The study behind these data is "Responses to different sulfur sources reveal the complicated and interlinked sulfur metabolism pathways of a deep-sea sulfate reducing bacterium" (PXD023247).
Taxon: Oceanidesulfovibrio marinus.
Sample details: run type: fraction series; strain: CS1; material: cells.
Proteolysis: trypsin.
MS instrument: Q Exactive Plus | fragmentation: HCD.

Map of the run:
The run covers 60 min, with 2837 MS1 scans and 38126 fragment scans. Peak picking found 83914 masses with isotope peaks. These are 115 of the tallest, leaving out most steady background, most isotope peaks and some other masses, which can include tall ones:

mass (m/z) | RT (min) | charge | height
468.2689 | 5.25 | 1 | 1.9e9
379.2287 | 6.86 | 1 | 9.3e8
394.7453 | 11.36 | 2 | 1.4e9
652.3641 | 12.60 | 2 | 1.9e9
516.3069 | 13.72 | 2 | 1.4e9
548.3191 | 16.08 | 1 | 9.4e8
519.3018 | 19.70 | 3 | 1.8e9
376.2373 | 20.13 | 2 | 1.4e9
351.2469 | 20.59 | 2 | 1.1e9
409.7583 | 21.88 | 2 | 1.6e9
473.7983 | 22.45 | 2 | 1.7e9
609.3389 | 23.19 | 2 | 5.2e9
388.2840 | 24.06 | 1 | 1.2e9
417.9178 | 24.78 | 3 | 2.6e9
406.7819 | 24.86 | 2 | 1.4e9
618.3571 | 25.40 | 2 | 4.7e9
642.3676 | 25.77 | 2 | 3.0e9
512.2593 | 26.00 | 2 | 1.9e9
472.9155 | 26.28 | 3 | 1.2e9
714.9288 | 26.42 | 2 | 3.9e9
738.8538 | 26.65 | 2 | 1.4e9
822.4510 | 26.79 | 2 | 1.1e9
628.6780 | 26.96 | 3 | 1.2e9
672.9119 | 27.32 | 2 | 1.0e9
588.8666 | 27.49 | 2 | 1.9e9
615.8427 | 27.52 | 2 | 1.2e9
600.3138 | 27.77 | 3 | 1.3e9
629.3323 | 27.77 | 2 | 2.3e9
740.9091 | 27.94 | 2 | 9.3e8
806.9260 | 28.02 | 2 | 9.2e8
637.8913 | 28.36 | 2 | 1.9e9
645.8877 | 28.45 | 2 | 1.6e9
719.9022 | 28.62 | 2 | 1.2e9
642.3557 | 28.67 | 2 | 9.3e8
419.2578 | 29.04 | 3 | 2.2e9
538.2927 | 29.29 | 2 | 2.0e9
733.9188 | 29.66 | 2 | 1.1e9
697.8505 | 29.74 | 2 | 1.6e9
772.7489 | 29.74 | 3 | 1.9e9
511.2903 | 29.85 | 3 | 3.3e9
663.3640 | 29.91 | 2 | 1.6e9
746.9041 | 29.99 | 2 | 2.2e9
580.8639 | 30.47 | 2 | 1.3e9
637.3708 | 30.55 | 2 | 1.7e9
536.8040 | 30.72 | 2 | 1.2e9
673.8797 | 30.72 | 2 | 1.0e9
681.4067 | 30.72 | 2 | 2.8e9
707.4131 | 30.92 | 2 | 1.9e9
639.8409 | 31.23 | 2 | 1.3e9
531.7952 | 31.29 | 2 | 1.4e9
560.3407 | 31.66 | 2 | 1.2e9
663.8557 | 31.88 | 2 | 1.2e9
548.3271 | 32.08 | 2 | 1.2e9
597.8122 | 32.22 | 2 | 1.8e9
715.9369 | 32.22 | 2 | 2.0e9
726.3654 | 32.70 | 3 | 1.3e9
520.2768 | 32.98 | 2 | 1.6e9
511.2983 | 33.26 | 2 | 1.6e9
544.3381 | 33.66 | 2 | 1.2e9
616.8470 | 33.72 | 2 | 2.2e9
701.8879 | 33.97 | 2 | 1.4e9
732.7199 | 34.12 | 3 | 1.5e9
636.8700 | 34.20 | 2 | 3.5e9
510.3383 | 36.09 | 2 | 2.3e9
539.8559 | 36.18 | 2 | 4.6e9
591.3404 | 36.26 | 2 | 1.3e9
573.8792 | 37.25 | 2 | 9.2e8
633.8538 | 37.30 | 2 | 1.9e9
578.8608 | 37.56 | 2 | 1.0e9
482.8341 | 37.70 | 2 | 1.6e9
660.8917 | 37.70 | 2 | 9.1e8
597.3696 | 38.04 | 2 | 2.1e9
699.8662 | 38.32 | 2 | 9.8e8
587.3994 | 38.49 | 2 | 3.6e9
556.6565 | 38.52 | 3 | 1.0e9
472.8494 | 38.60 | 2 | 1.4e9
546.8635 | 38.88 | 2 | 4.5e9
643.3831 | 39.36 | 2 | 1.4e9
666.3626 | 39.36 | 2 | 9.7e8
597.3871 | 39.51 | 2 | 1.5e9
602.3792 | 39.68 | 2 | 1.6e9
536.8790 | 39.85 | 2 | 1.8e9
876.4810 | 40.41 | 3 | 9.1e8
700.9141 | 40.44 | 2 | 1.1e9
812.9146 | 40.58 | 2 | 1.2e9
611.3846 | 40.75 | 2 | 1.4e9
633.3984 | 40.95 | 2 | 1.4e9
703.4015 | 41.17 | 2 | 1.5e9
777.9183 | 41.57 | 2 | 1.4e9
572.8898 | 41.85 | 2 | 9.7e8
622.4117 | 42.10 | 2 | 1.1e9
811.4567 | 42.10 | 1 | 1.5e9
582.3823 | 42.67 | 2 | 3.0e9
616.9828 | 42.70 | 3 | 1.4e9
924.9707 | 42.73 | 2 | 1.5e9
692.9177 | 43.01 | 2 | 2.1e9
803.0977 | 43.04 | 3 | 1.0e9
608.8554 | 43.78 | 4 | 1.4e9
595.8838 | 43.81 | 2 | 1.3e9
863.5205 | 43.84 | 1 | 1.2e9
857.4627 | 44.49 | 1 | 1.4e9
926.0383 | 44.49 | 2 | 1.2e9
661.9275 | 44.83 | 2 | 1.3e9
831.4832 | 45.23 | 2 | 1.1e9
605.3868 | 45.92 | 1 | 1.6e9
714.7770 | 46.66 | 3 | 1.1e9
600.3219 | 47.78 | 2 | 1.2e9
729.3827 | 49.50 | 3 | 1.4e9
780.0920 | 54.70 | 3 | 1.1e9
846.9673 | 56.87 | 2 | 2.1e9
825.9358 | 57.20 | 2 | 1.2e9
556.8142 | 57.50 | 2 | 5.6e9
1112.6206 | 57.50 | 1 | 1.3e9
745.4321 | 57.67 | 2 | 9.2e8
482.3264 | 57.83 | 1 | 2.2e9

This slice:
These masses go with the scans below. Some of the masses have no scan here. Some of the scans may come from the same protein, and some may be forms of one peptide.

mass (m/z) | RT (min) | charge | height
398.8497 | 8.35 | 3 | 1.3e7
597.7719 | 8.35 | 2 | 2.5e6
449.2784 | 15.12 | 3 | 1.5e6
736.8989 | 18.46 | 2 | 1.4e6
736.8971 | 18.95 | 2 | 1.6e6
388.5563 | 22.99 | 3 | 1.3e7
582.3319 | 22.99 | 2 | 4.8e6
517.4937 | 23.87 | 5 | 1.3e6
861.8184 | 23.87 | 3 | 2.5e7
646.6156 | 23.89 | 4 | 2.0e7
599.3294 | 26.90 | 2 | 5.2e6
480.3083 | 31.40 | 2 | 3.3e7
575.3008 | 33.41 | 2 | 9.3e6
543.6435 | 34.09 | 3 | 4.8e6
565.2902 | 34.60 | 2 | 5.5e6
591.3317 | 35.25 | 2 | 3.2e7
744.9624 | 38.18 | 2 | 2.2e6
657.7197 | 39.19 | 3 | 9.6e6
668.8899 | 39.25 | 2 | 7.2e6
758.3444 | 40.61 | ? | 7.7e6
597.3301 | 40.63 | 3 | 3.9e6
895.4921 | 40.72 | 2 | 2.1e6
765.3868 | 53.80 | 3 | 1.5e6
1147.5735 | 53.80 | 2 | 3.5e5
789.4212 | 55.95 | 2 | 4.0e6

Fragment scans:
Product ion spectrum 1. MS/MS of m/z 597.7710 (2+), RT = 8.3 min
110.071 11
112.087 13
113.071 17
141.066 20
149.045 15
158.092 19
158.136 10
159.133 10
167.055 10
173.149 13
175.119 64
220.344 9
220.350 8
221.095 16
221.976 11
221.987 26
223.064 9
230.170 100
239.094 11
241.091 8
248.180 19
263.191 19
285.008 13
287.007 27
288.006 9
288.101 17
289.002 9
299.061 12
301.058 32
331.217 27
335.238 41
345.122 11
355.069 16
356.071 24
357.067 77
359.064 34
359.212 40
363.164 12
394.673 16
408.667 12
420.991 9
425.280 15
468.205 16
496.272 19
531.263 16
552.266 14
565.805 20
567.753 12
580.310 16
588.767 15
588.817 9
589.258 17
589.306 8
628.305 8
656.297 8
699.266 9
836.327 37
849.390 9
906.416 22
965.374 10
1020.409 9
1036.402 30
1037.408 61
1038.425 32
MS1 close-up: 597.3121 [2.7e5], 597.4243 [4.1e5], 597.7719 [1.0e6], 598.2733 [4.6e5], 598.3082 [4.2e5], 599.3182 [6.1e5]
Suggested sequence: (+229.16)-EHC(+57.02)C(+57.02)FGR (95%)
Interpreted peaks: {"110.071": "imm H", "112.087": "imm R-NH3", "158.092": "y1-NH3", "175.119": "y1", "230.170": "whole tag", "331.217": "a1", "359.212": "b1", "408.667": "b4^2+", "496.272": "b2", "588.767": "prec-H2O^2+", "589.258": "prec-NH3^2+", "628.305": "a3", "656.297": "b3", "699.266": "y5", "836.327": "y6", "1020.409": "b6"}

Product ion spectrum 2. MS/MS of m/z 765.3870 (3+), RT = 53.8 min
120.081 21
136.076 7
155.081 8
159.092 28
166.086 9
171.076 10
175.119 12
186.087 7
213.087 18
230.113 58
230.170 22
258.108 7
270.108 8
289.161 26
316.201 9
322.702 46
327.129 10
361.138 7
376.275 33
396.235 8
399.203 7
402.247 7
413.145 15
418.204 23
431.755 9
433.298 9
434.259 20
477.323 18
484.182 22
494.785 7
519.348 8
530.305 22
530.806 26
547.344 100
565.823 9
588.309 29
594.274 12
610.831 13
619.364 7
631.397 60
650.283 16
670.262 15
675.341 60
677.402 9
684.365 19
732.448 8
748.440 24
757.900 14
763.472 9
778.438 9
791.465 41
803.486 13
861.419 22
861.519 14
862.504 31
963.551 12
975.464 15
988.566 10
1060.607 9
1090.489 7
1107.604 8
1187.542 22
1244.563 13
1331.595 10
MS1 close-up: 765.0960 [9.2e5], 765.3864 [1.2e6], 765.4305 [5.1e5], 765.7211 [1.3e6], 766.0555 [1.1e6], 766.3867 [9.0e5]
Suggested sequence: (+229.16)-GFLPFATSGPDNWSGIEGGR (99%)
Interpreted peaks: {"120.081": "imm F", "155.081": "int GP", "159.092": "imm W", "175.119": "y1", "213.087": "int PD", "230.170": "whole tag", "270.108": "int GPD", "289.161": "y3", "327.129": "int PDN", "418.204": "y4", "434.259": "b2", "519.348": "a3", "547.344": "b3", "588.309": "y6", "594.274": "y11^2+", "675.341": "y7", "763.472": "a5", "791.465": "b5", "861.419": "y8", "862.504": "b6", "963.551": "b7", "975.464": "y9", "1090.489": "y10", "1107.604": "b9", "1187.542": "y11", "1244.563": "y12", "1331.595": "y13"}
Likely interfering peptide: (+229.16)-FLELAGQAAEGVVM(+15.99)PGTK(+229.16) (3+, m/z 764.76): y1 376.275, y2 477.323, b3 619.364, y4 631.397, b4 732.448, b5 803.486, b7 988.566

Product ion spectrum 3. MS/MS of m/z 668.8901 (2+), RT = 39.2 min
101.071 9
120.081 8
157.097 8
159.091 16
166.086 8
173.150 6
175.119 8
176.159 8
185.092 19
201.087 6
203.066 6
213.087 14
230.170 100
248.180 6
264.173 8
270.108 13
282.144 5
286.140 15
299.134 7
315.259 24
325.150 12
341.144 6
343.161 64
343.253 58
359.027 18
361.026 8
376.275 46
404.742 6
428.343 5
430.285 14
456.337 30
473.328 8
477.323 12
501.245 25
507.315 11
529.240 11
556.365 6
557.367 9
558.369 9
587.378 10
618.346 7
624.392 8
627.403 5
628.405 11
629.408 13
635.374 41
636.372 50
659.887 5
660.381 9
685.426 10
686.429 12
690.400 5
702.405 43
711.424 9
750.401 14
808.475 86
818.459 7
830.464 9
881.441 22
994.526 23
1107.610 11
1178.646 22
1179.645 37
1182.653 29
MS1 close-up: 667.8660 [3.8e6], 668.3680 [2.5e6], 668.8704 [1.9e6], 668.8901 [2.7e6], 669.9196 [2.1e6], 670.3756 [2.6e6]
Suggested sequence: (+229.16)-LIMDQMK(+229.16) (99%)
Interpreted peaks: {"101.071": "imm Q", "230.170": "whole tag", "315.259": "a1", "343.253": "b1", "376.275": "y1", "428.343": "a2", "456.337": "b2", "507.315": "y2", "587.378": "b3", "618.346": "y3-NH3", "635.374": "y3", "659.887": "prec-H2O^2+", "660.381": "prec-NH3^2+", "702.405": "b4", "750.401": "y4", "830.464": "b5", "881.441": "y5", "994.526": "y6"}

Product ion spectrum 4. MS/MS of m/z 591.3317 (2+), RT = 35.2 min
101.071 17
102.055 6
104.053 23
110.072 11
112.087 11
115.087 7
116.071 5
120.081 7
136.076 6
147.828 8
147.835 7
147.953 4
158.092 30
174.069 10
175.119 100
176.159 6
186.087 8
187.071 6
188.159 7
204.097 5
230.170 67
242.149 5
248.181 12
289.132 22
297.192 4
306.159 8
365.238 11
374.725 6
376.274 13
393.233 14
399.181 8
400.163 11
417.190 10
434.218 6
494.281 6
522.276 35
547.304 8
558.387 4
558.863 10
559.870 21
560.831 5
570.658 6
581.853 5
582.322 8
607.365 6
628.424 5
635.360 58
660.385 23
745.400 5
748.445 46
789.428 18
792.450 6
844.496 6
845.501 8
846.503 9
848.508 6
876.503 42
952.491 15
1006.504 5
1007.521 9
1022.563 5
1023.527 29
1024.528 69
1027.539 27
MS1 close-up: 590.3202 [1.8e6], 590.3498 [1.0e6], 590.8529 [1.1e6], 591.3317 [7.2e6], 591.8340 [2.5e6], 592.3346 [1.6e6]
Suggested sequence: (+229.16)-YELIQMR (99%)
Interpreted peaks: {"101.071": "imm Q", "102.055": "imm E", "104.053": "imm M", "112.087": "imm R-NH3", "136.076": "imm Y", "158.092": "y1-NH3", "175.119": "y1", "230.170": "whole tag", "242.149": "int IQ", "289.132": "y2-NH3", "306.159": "y2", "365.238": "a1", "393.233": "b1", "417.190": "y3-NH3", "434.218": "y3", "494.281": "a2", "522.276": "b2", "547.304": "y4", "582.322": "prec-H2O^2+", "607.365": "a3", "635.360": "b3", "660.385": "y5", "748.445": "b4", "789.428": "y6", "848.508": "a5", "876.503": "b5"}

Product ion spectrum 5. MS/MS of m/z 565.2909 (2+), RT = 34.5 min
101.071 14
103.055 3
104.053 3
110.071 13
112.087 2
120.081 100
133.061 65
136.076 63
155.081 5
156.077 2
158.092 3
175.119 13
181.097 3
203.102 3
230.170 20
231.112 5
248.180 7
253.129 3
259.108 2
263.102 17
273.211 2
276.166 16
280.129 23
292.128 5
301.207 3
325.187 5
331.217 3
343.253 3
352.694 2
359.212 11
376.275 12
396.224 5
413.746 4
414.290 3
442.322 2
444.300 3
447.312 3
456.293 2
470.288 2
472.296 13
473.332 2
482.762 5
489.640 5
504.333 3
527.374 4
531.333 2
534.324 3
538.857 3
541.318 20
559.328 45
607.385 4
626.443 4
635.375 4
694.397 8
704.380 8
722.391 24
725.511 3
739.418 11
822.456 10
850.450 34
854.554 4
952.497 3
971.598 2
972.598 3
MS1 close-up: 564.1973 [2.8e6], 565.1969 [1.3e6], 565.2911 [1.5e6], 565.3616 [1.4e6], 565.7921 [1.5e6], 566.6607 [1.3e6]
Suggested sequence: (+229.16)-ELSYQFN (98%)
Interpreted peaks: {"101.071": "imm Q", "120.081": "imm F", "133.061": "y1", "136.076": "imm Y", "230.170": "whole tag", "263.102": "y2-NH3", "280.129": "y2", "292.128": "int YQ", "331.217": "a1", "359.212": "b1", "444.300": "a2", "472.296": "b2", "531.333": "a3", "541.318": "b3-H2O", "559.328": "b3", "694.397": "a4", "704.380": "b4-H2O", "722.391": "b4", "822.456": "a5", "850.450": "b5"}

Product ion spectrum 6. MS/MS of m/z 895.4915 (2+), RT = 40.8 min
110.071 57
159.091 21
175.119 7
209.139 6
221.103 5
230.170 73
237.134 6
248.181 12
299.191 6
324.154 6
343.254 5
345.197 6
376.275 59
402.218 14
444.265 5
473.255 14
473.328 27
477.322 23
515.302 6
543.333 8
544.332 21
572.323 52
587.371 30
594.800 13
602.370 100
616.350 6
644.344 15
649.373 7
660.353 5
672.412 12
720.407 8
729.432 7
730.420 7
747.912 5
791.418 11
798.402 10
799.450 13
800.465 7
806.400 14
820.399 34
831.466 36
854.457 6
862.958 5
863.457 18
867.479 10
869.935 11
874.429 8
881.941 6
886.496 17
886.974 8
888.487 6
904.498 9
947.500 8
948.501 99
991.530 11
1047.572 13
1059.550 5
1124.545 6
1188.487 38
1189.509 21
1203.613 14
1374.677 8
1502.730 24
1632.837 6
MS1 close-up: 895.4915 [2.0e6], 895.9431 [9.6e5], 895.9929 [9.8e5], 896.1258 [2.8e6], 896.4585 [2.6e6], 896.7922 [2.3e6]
Suggested sequence: (+229.16)-GDIEFLSPDNPK(+229.16) (99%)
Interpreted peaks: {"230.170": "whole tag", "376.275": "y1", "402.218": "b2", "473.328": "y2", "515.302": "b3", "587.371": "y3", "616.350": "a4", "644.344": "b4", "791.418": "b5", "799.450": "y5", "886.974": "prec-NH3^2+", "904.498": "b6", "991.530": "b7", "1203.613": "b9"}

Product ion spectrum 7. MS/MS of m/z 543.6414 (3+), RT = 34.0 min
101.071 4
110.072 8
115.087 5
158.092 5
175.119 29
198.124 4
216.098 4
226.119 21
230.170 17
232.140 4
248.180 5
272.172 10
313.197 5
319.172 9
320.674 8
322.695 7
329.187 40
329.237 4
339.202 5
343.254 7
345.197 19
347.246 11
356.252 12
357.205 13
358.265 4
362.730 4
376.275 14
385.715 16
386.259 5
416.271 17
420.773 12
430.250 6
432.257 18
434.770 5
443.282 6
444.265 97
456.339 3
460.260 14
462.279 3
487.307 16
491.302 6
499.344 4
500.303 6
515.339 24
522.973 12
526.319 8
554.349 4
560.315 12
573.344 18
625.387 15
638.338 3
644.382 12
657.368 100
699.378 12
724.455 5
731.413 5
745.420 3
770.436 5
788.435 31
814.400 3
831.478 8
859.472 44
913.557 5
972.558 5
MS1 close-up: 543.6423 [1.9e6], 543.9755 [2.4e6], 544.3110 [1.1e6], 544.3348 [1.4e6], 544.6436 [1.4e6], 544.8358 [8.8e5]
Suggested sequence: (+229.16)-TEIASGALPQISGR (90%)
Interpreted peaks: {"101.071": "imm Q", "158.092": "y1-NH3", "175.119": "y1", "198.124": "int PQ-CO", "216.098": "int ASG", "226.119": "int PQ", "230.170": "whole tag", "232.140": "y2", "319.172": "y3", "320.674": "y6-NH3^2+", "329.187": "y6^2+", "339.202": "int LPQ", "432.257": "y4", "460.260": "b2", "560.315": "y5", "573.344": "b3", "644.382": "b4", "657.368": "y6", "731.413": "b5", "788.435": "b6", "831.478": "a7", "859.472": "b7", "972.558": "b8"}

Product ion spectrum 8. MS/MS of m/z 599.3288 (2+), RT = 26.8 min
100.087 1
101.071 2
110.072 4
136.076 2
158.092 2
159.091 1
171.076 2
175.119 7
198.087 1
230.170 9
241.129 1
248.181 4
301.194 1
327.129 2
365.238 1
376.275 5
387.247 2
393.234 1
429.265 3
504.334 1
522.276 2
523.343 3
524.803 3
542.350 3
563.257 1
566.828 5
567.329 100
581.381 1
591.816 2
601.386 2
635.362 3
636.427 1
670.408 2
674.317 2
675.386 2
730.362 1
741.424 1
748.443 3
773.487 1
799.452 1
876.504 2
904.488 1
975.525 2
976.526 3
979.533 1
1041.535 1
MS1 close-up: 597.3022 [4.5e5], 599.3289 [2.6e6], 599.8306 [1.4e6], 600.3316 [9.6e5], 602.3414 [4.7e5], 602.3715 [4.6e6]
Compared with scan 4, this peptide measures about 15.99 Da heavier. Recurring here: that scan's b1, b2, b3, b4, b5 and y1.
Suggested sequence: (+229.16)-YELIQM(+15.99)R (90%)
Interpreted peaks: {"101.071": "imm Q", "136.076": "imm Y", "158.092": "y1-NH3", "175.119": "y1", "230.170": "whole tag", "365.238": "a1", "393.234": "b1", "522.276": "b2", "567.329": "prec-CH4SO^2+", "635.362": "b3", "741.424": "y6-CH4SO", "748.443": "b4", "876.504": "b5"}

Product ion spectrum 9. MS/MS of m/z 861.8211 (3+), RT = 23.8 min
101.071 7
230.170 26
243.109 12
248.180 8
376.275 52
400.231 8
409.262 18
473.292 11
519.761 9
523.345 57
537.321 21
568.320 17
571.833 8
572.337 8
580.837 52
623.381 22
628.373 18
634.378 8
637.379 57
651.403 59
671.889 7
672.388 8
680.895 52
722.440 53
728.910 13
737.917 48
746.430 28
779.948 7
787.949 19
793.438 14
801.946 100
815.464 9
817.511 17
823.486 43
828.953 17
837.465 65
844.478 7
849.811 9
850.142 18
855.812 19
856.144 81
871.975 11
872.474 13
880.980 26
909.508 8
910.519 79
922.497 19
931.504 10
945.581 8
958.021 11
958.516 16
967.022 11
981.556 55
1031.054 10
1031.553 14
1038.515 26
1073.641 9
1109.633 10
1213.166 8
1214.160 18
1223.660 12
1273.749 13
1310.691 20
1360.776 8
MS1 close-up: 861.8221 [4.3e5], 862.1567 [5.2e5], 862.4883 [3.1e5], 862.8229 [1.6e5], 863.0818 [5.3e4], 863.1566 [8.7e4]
Suggested sequence: (+229.16)-K(+229.16)TEQQSLSNQASTAQFK(+229.16) (99%)
Interpreted peaks: {"101.071": "imm Q", "230.170": "whole tag", "243.109": "int NQ", "376.275": "y1", "409.262": "b3^2+", "473.292": "b4^2+", "523.345": "y2", "537.321": "b5^2+", "571.833": "b6-H2O^2+", "572.337": "b6-H2O^2+ iso1", "580.837": "b6^2+", "628.373": "b7-H2O^2+", "634.378": "y3-NH3", "637.379": "b7^2+", "651.403": "y3", "671.889": "b8-H2O^2+", "672.388": "b8-NH3^2+", "680.895": "b8^2+", "722.440": "y4", "728.910": "b9-H2O^2+", "737.917": "b9^2+", "793.438": "b10-NH3^2+", "801.946": "b10^2+", "817.511": "b3", "823.486": "y5", "828.953": "b11-NH3^2+", "837.465": "b11^2+", "855.812": "prec-H2O^3+", "856.144": "prec-NH3^3+", "871.975": "b12-H2O^2+", "872.474": "b12-NH3^2+", "880.980": "b12^2+", "910.519": "y6", "922.497": "b13-H2O^2+", "931.504": "b13^2+", "945.581": "b4", "958.021": "b14-H2O^2+", "958.516": "b14-NH3^2+", "967.022": "b14^2+", "981.556": "y7", "1031.054": "b15^2+", "1031.553": "b15^2+ iso1", "1073.641": "b5", "1223.660": "y9", "1273.749": "b7", "1310.691": "y10", "1360.776": "b8"}

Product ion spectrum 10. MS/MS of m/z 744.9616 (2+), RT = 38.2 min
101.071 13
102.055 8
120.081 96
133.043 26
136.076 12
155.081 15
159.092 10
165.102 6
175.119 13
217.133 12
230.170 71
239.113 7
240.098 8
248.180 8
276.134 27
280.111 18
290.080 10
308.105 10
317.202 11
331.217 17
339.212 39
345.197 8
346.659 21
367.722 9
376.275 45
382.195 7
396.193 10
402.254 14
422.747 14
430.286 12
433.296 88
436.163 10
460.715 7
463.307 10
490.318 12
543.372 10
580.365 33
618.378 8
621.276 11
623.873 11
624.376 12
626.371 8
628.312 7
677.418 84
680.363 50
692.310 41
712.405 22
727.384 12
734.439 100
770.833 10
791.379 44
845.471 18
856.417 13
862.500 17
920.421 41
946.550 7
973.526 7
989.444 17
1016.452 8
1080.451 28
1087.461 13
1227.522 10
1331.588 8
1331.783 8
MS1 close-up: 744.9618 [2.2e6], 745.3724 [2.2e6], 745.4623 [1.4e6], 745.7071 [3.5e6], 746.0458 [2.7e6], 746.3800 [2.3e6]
Suggested sequence: (+229.16)-SLLQSIQNK(+229.16) (90%)
Interpreted peaks: {"101.071": "imm Q", "230.170": "whole tag", "317.202": "b1", "376.275": "y1", "430.286": "b2", "490.318": "y2", "543.372": "b3", "618.378": "y3", "946.550": "y6"}

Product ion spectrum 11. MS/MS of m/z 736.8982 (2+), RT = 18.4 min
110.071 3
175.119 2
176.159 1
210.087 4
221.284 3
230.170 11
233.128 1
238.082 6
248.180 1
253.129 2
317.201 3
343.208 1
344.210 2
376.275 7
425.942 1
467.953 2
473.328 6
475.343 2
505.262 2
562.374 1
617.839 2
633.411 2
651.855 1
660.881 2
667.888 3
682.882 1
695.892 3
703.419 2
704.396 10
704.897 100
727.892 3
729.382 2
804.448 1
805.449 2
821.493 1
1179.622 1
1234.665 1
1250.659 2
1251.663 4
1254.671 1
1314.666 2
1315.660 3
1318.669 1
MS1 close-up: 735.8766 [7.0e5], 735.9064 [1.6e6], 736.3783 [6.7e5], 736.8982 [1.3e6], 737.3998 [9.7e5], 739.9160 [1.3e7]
Suggested sequence: (+229.16)-SGMM(+15.99)STASVK(+229.16) (85%)
Interpreted peaks: {"230.170": "whole tag", "317.201": "b1", "376.275": "y1", "475.343": "y2", "505.262": "b3", "562.374": "y3", "633.411": "y4", "704.897": "prec-CH4SO^2+", "727.892": "prec-H2O^2+", "821.493": "y6"}

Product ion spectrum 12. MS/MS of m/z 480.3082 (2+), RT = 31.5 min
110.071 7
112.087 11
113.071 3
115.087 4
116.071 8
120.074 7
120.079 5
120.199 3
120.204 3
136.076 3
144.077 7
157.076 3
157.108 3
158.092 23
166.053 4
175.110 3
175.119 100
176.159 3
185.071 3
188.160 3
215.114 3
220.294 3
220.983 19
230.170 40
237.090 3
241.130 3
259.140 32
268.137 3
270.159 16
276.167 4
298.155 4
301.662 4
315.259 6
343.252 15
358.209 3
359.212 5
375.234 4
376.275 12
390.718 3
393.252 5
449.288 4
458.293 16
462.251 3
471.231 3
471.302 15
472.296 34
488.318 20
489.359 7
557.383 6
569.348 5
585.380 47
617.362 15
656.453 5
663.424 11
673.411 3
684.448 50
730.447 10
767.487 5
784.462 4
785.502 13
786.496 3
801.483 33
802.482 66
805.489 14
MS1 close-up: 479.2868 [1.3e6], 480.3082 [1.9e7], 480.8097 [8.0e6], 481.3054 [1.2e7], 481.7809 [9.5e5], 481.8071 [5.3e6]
Suggested sequence: no peptide assigned

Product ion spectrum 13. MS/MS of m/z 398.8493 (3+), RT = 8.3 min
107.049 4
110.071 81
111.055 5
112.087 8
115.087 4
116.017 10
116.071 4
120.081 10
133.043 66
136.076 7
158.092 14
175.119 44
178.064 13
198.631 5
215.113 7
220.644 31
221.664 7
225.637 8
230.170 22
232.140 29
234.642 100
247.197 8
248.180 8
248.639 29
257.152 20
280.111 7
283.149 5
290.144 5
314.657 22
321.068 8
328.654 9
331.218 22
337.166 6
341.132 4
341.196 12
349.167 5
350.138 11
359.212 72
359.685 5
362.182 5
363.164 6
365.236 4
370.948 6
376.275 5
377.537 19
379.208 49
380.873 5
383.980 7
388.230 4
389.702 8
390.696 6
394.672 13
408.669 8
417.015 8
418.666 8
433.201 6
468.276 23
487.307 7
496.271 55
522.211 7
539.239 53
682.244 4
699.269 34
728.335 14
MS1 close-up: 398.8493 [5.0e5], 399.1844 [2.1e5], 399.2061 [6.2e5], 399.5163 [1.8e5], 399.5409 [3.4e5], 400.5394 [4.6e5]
The same neutral mass as scan 1, at another charge and at about the same time. The peaks in common include that scan's b1, b2, b4^2+, y1 and y5.
Suggested sequence: (+229.16)-EHC(+57.02)C(+57.02)FGR (99%)
Interpreted peaks: {"110.071": "imm H", "112.087": "imm R-NH3", "120.081": "imm F", "133.043": "imm C(cam)", "158.092": "y1-NH3", "175.119": "y1", "215.113": "y2-NH3", "230.170": "whole tag", "232.140": "y2", "248.639": "b2^2+", "321.068": "int C(+57.02)C(+57.02)", "328.654": "b3^2+", "331.218": "a1", "350.138": "y5^2+", "359.212": "b1", "362.182": "y3-NH3", "379.208": "y3", "408.669": "b4^2+", "418.666": "y6^2+", "468.276": "a2", "496.271": "b2", "522.211": "y4-NH3", "539.239": "y4", "682.244": "y5-NH3", "699.269": "y5"}

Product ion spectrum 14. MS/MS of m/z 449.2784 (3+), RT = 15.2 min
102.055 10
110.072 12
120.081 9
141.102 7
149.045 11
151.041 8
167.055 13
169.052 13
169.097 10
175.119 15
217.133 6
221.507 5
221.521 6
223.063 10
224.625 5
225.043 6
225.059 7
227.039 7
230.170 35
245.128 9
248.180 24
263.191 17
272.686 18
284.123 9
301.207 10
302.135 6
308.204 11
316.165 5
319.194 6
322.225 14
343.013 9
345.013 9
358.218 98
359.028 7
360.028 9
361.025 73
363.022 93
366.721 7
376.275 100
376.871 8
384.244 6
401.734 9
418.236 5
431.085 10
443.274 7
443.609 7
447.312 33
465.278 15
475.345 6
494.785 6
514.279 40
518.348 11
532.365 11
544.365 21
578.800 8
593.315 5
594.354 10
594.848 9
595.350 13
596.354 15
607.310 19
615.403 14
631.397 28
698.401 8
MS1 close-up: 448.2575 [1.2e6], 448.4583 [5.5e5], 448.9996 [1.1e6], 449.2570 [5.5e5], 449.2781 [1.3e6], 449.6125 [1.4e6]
Suggested sequence: (+229.16)-RLTDSPAK(+229.16) (95%)
Interpreted peaks: {"230.170": "whole tag", "272.686": "y3^2+", "358.218": "b4^2+", "376.275": "y1", "401.734": "b5^2+", "443.274": "prec-H2O^3+", "443.609": "prec-H2O^3+ iso1", "447.312": "y2", "544.365": "y3", "631.397": "y4", "698.401": "b4-NH3"}

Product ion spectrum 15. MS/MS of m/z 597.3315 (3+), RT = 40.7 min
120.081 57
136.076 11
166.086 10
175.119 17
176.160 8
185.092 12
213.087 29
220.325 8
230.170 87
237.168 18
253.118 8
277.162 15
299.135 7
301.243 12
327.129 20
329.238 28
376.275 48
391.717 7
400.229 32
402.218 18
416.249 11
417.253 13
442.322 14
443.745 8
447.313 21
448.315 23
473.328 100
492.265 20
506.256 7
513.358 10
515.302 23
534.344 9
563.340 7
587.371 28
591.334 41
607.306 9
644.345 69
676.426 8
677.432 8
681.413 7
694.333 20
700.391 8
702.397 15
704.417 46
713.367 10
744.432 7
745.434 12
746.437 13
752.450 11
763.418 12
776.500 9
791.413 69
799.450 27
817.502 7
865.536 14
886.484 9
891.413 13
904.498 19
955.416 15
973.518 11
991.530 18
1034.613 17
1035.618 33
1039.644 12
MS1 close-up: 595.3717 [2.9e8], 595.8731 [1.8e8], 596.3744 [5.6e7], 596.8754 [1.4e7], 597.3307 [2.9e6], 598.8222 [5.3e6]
The same neutral mass as scan 6, in a different charge state and at about the same time. The peaks in common include scan 6's b4, b5, b6, b7, y1, y2, y3 and y5.
Suggested sequence: (+229.16)-GDIEFLSPDNPK(+229.16) (99%)
Interpreted peaks: {"120.081": "imm F", "185.092": "int SP", "213.087": "int PD", "230.170": "whole tag", "237.168": "y2^2+", "327.129": "int PDN", "376.275": "y1", "391.717": "y5-NH3^2+", "400.229": "y5^2+", "402.218": "b2", "443.745": "y6^2+", "473.328": "y2", "515.302": "b3", "587.371": "y3", "644.345": "b4", "702.397": "y4", "763.418": "a5", "791.413": "b5", "799.450": "y5", "886.484": "y6", "904.498": "b6", "973.518": "b7-H2O", "991.530": "b7"}
Likely interfering peptide: (+229.16)-VLAFGTK(+229.16) (2+, m/z 597.39): b2 442.322, b3 513.358, y3 534.344, y4 681.413, y5 752.450, y6 865.536

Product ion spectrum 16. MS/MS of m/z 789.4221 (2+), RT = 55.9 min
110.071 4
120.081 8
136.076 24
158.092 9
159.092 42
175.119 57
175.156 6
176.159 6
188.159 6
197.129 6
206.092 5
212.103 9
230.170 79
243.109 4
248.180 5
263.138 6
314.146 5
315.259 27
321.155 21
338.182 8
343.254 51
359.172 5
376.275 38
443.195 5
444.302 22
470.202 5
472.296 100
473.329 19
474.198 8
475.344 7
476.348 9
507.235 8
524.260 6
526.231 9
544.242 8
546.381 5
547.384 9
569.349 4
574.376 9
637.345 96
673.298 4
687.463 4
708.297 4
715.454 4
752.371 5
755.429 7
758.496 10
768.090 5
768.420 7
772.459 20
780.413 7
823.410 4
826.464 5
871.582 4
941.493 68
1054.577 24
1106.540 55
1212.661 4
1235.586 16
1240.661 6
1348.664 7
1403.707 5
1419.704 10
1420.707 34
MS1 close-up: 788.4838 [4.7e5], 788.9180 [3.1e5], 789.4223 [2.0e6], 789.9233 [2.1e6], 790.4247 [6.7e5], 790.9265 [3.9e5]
Suggested sequence: (+229.16)-LEPWADLWYR (99%)
Interpreted peaks: {"136.076": "imm Y", "158.092": "y1-NH3", "159.092": "imm W", "175.119": "y1", "230.170": "whole tag", "315.259": "a1", "321.155": "y2-NH3", "338.182": "y2", "343.254": "b1", "444.302": "a2", "470.202": "int PWAD", "472.296": "b2", "507.235": "y3-NH3", "524.260": "y3", "569.349": "b3", "637.345": "y4", "752.371": "y5", "755.429": "b4", "780.413": "prec-H2O^2+", "823.410": "y6", "826.464": "b5", "941.493": "b6", "1054.577": "b7", "1106.540": "y8", "1212.661": "a8", "1235.586": "y9", "1240.661": "b8", "1403.707": "b9"}

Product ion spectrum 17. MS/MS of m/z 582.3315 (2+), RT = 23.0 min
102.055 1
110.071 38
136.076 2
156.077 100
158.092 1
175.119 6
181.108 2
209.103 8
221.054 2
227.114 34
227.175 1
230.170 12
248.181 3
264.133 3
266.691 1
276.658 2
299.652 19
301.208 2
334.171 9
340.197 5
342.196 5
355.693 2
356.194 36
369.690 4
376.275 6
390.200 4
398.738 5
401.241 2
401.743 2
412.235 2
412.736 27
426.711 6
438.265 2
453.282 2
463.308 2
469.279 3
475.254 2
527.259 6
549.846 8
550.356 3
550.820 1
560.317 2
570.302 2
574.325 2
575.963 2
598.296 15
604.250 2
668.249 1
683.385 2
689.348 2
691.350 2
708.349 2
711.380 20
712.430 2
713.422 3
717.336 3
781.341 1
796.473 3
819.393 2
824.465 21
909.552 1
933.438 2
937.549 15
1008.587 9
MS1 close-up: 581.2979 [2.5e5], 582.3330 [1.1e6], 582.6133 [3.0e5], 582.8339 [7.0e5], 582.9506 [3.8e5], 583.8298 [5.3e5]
Suggested sequence: (+229.16)-C(+57.02)HALLLAH (99%)
Interpreted peaks: {"110.071": "imm H", "156.077": "y1", "209.103": "y2-H2O", "227.114": "y2", "227.175": "int LL", "230.170": "whole tag", "340.197": "y3", "356.194": "b4^2+", "390.200": "b1", "412.736": "b5^2+", "453.282": "y4", "469.279": "b6^2+", "527.259": "b2", "570.302": "a3", "598.296": "b3", "683.385": "a4", "711.380": "b4", "796.473": "a5", "824.465": "b5", "909.552": "a6", "937.549": "b6", "1008.587": "b7"}

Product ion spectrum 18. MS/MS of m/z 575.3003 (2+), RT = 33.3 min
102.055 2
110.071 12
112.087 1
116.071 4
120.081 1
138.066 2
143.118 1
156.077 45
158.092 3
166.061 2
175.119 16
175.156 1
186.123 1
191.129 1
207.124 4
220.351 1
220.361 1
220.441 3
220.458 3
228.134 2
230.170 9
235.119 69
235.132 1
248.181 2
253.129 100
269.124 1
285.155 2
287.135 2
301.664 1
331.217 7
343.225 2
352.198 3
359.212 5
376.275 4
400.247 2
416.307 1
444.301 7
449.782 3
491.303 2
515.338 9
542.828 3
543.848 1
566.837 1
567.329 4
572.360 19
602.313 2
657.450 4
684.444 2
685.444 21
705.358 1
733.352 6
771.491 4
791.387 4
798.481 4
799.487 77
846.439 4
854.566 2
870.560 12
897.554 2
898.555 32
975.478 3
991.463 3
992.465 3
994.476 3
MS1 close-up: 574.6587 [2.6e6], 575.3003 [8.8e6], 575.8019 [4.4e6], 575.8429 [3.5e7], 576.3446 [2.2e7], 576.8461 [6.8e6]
Suggested sequence: (+229.16)-EWGMLER (90%)
Interpreted peaks: {"102.055": "imm E", "112.087": "imm R-NH3", "158.092": "y1-NH3", "175.119": "y1", "230.170": "whole tag", "287.135": "y2-NH3", "331.217": "a1", "359.212": "b1", "602.313": "b3", "705.358": "a4", "733.352": "b4", "791.387": "y6", "846.439": "b5", "975.478": "b6"}

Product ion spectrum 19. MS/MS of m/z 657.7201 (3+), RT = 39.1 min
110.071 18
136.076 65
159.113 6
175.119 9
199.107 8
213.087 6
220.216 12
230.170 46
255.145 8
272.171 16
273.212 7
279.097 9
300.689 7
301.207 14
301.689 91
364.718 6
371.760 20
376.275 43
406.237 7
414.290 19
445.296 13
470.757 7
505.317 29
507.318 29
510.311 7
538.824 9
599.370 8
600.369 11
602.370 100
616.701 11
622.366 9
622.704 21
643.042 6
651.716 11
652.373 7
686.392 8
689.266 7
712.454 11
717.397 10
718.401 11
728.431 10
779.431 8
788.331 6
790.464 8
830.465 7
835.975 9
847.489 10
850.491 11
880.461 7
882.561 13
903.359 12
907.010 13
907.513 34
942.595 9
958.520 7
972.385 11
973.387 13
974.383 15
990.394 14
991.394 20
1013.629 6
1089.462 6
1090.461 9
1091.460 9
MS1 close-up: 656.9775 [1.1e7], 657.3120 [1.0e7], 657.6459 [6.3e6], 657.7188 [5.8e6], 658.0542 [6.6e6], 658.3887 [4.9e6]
Suggested sequence: (+229.16)-ALWQTEAAELK(+229.16)PR (99%)
Interpreted peaks: {"175.119": "y1", "230.170": "whole tag", "255.145": "y2-NH3", "272.171": "y2", "273.212": "a1", "301.207": "b1", "371.760": "y4^2+", "414.290": "b2", "507.318": "y7^2+", "600.369": "b3", "622.366": "y9^2+", "651.716": "prec-H2O^3+", "686.392": "y10^2+", "728.431": "b4", "779.431": "y11^2+", "835.975": "y12^2+", "850.491": "b11^2+", "942.595": "y6", "958.520": "b6", "1013.629": "y7"}

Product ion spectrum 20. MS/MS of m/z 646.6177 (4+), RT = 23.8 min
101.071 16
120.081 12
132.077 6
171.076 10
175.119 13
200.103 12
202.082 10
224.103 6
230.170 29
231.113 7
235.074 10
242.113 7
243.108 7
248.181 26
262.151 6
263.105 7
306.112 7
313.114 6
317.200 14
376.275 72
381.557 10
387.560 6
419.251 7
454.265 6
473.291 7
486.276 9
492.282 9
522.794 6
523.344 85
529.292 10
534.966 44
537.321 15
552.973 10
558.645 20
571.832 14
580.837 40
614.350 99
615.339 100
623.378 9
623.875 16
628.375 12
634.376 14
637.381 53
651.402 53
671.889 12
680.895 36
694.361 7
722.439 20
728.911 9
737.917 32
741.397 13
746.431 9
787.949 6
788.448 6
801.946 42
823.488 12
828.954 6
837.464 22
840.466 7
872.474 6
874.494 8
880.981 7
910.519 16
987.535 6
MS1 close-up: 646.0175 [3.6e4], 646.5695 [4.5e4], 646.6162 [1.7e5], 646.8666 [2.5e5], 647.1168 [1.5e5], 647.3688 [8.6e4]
Same neutral mass as scan 9, in a different charge state and at about the same time. Recurring here: scan 9's b11^2+, b12^2+, y1, y2, y3, y4, y5 and y6.
Suggested sequence: (+229.16)-K(+229.16)TEQQSLSNQASTAQFK(+229.16) (99%)
Interpreted peaks: {"101.071": "imm Q", "120.081": "imm F", "200.103": "int QA", "202.082": "int SN", "230.170": "whole tag", "243.108": "int NQ", "376.275": "y1", "473.291": "b4^2+", "523.344": "y2", "537.321": "b5^2+", "571.832": "b6-H2O^2+", "580.837": "b6^2+", "628.375": "b7-H2O^2+", "634.376": "y3-NH3", "637.381": "b7^2+", "651.402": "y3", "671.889": "b8-H2O^2+", "680.895": "b8^2+", "722.439": "y4", "728.911": "b9-H2O^2+", "737.917": "b9^2+", "801.946": "b10^2+", "823.488": "y5", "828.954": "b11-NH3^2+", "837.464": "b11^2+", "872.474": "b12-NH3^2+", "880.981": "b12^2+", "910.519": "y6"}

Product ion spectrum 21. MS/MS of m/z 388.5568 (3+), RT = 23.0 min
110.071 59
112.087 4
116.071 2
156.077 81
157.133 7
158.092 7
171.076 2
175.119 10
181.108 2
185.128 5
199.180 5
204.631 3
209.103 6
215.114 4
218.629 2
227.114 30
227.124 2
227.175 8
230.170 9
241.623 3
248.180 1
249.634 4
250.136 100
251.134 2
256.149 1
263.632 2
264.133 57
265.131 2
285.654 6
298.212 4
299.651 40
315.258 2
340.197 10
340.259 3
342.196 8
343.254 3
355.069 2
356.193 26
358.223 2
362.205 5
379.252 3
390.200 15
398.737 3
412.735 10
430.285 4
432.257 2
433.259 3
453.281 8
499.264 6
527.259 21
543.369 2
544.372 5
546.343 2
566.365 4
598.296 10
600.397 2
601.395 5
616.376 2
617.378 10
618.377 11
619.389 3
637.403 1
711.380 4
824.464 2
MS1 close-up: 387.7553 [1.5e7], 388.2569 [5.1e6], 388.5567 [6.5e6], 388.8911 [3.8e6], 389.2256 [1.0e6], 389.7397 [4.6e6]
Same neutral mass as scan 17, at another charge and at about the same time. The peaks in common include that scan's b4, b4^2+, b5, b5^2+, y1, y2, y3 and y4.
Suggested sequence: (+229.16)-C(+57.02)HALLLAH (99%)
Interpreted peaks: {"110.071": "imm H", "156.077": "y1", "157.133": "int AL-CO", "185.128": "int AL", "199.180": "int LL-CO", "209.103": "y2-H2O", "227.114": "y2", "227.175": "int LL", "230.170": "whole tag", "264.133": "b2^2+", "298.212": "int ALL", "299.651": "b3^2+", "340.197": "y3", "340.259": "int LLL", "356.193": "b4^2+", "362.205": "a1", "390.200": "b1", "412.735": "b5^2+", "453.281": "y4", "499.264": "a2", "527.259": "b2", "566.365": "y5", "598.296": "b3", "637.403": "y6", "711.380": "b4", "824.464": "b5"}

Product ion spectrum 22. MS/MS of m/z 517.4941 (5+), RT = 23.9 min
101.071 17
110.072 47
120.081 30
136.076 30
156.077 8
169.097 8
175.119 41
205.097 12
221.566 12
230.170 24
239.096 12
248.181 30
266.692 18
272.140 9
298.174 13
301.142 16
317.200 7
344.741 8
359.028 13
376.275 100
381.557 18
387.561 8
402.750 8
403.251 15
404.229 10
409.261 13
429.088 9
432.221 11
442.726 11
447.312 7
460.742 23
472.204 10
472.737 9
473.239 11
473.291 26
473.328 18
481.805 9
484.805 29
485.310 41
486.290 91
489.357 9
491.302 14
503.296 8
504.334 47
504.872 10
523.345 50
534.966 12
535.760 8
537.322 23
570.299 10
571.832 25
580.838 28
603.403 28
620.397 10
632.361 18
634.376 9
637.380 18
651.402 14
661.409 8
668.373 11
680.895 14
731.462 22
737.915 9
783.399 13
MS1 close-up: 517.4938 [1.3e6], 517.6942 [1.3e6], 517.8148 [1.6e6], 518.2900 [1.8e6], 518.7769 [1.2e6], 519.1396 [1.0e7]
Same neutral mass as scan 9, at another charge and at about the same time. The peaks in common include scan 9's b5^2+, b6^2+, b7^2+, b8^2+, b9^2+, y1, y2 and y3.
Suggested sequence: (+229.16)-K(+229.16)TEQQSLSNQASTAQFK(+229.16) (99%)
Interpreted peaks: {"101.071": "imm Q", "120.081": "imm F", "230.170": "whole tag", "344.741": "b2^2+", "376.275": "y1", "409.261": "b3^2+", "473.291": "b4^2+", "523.345": "y2", "537.322": "b5^2+", "571.832": "b6-H2O^2+", "580.838": "b6^2+", "634.376": "y3-NH3", "637.380": "b7^2+", "651.402": "y3", "680.895": "b8^2+", "737.915": "b9^2+"}

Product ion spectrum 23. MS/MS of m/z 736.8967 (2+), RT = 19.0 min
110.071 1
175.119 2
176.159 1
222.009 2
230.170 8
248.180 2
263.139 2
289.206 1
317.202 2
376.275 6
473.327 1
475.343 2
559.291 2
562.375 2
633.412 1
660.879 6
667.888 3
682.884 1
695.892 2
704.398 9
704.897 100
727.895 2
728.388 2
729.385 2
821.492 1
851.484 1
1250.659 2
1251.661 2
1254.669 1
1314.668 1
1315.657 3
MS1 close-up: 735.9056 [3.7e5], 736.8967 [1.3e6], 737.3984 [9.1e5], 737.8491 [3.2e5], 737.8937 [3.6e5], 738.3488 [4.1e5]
Suggested sequence: (+229.16)-SGMM(+15.99)STASVK(+229.16) (50%) / (+229.16)-SGM(+15.99)MSTASVK(+229.16) (40%)
The peaks do not settle the modification site.
Interpreted peaks for the leading candidate: {"230.170": "whole tag", "289.206": "a1", "317.202": "b1", "376.275": "y1", "475.343": "y2", "562.375": "y3", "633.412": "y4", "704.897": "prec-CH4SO^2+", "727.895": "prec-H2O^2+", "728.388": "prec-NH3^2+", "821.492": "y6"}

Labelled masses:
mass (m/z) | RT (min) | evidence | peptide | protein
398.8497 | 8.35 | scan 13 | (+229.16)-EHC(+57.02)C(+57.02)FGR | treS
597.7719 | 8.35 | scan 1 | (+229.16)-EHC(+57.02)C(+57.02)FGR | treS
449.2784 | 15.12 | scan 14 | (+229.16)-RLTDSPAK(+229.16) | PLP-dependent lyase/thiolase (A0ABX6NIB1)
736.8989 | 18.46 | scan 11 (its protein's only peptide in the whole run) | (+229.16)-SGMM(+15.99)STASVK(+229.16) | Sodium:proton antiporter (A0A6P1ZI81) (rests on one peptide)
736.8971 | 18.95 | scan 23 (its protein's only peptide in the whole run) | (+229.16)-SGMM(+15.99)STASVK(+229.16) (site uncertain) | Sodium:proton antiporter (A0A6P1ZI81) (rests on one peptide)
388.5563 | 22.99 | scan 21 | (+229.16)-C(+57.02)HALLLAH | PLP-dependent lyase/thiolase (A0ABX6NIB1)
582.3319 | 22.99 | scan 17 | (+229.16)-C(+57.02)HALLLAH | PLP-dependent lyase/thiolase (A0ABX6NIB1)
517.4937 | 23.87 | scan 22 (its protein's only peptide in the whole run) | (+229.16)-K(+229.16)TEQQSLSNQASTAQFK(+229.16) | fliN (rests on one peptide)
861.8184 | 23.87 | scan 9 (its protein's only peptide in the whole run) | (+229.16)-K(+229.16)TEQQSLSNQASTAQFK(+229.16) | fliN (rests on one peptide)
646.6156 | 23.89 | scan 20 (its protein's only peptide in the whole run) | (+229.16)-K(+229.16)TEQQSLSNQASTAQFK(+229.16) | fliN (rests on one peptide)
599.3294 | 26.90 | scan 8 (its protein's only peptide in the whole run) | (+229.16)-YELIQM(+15.99)R | SDR family oxidoreductase (A0ABX6NC63) (rests on one peptide)
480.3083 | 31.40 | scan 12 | unassigned | -
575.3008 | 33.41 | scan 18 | (+229.16)-EWGMLER | PLP-dependent lyase/thiolase (A0ABX6NIB1)
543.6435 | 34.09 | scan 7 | (+229.16)-TEIASGALPQISGR | treS
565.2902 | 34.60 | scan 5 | (+229.16)-ELSYQFN | Uncharacterized protein (A0ABX6NL89)
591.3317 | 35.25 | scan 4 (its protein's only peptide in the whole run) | (+229.16)-YELIQMR | SDR family oxidoreductase (A0ABX6NC63) (rests on one peptide)
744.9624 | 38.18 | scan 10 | (+229.16)-SLLQSIQNK(+229.16) | treS
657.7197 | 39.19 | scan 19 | (+229.16)-ALWQTEAAELK(+229.16)PR | treS
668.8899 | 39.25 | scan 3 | (+229.16)-LIMDQMK(+229.16) | Uncharacterized protein (A0ABX6NL89)
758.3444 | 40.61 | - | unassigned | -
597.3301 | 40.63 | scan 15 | (+229.16)-GDIEFLSPDNPK(+229.16) | treS
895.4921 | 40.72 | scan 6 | (+229.16)-GDIEFLSPDNPK(+229.16) | treS
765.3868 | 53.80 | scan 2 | (+229.16)-GFLPFATSGPDNWSGIEGGR | PLP-dependent lyase/thiolase (A0ABX6NIB1)
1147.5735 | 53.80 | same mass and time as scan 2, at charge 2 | (+229.16)-GFLPFATSGPDNWSGIEGGR | PLP-dependent lyase/thiolase (A0ABX6NIB1)
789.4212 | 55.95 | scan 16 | (+229.16)-LEPWADLWYR | treS

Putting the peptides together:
- Scans 1, 6, 7, 10, 13, 15, 16 and 19: 6 peptides of Maltokinase (treS, A0ABX6NFE5). These scans cover residues 466-484, 569-582, 730-742, 912-920 and 1042-1051 of its 1118 residues.
- Scans 2, 14, 17, 18 and 21: 4 peptides of PLP-dependent lyase/thiolase (E8L03_10565, A0ABX6NIB1). These scans cover residues 147-154, 229-248, 290-296 and 314-321 of its 490 residues.
- Scans 3 and 5: 2 peptides of Uncharacterized protein (E8L03_16345, A0ABX6NL89). These scans cover residues 118-124 and 160-166 of its 297 residues.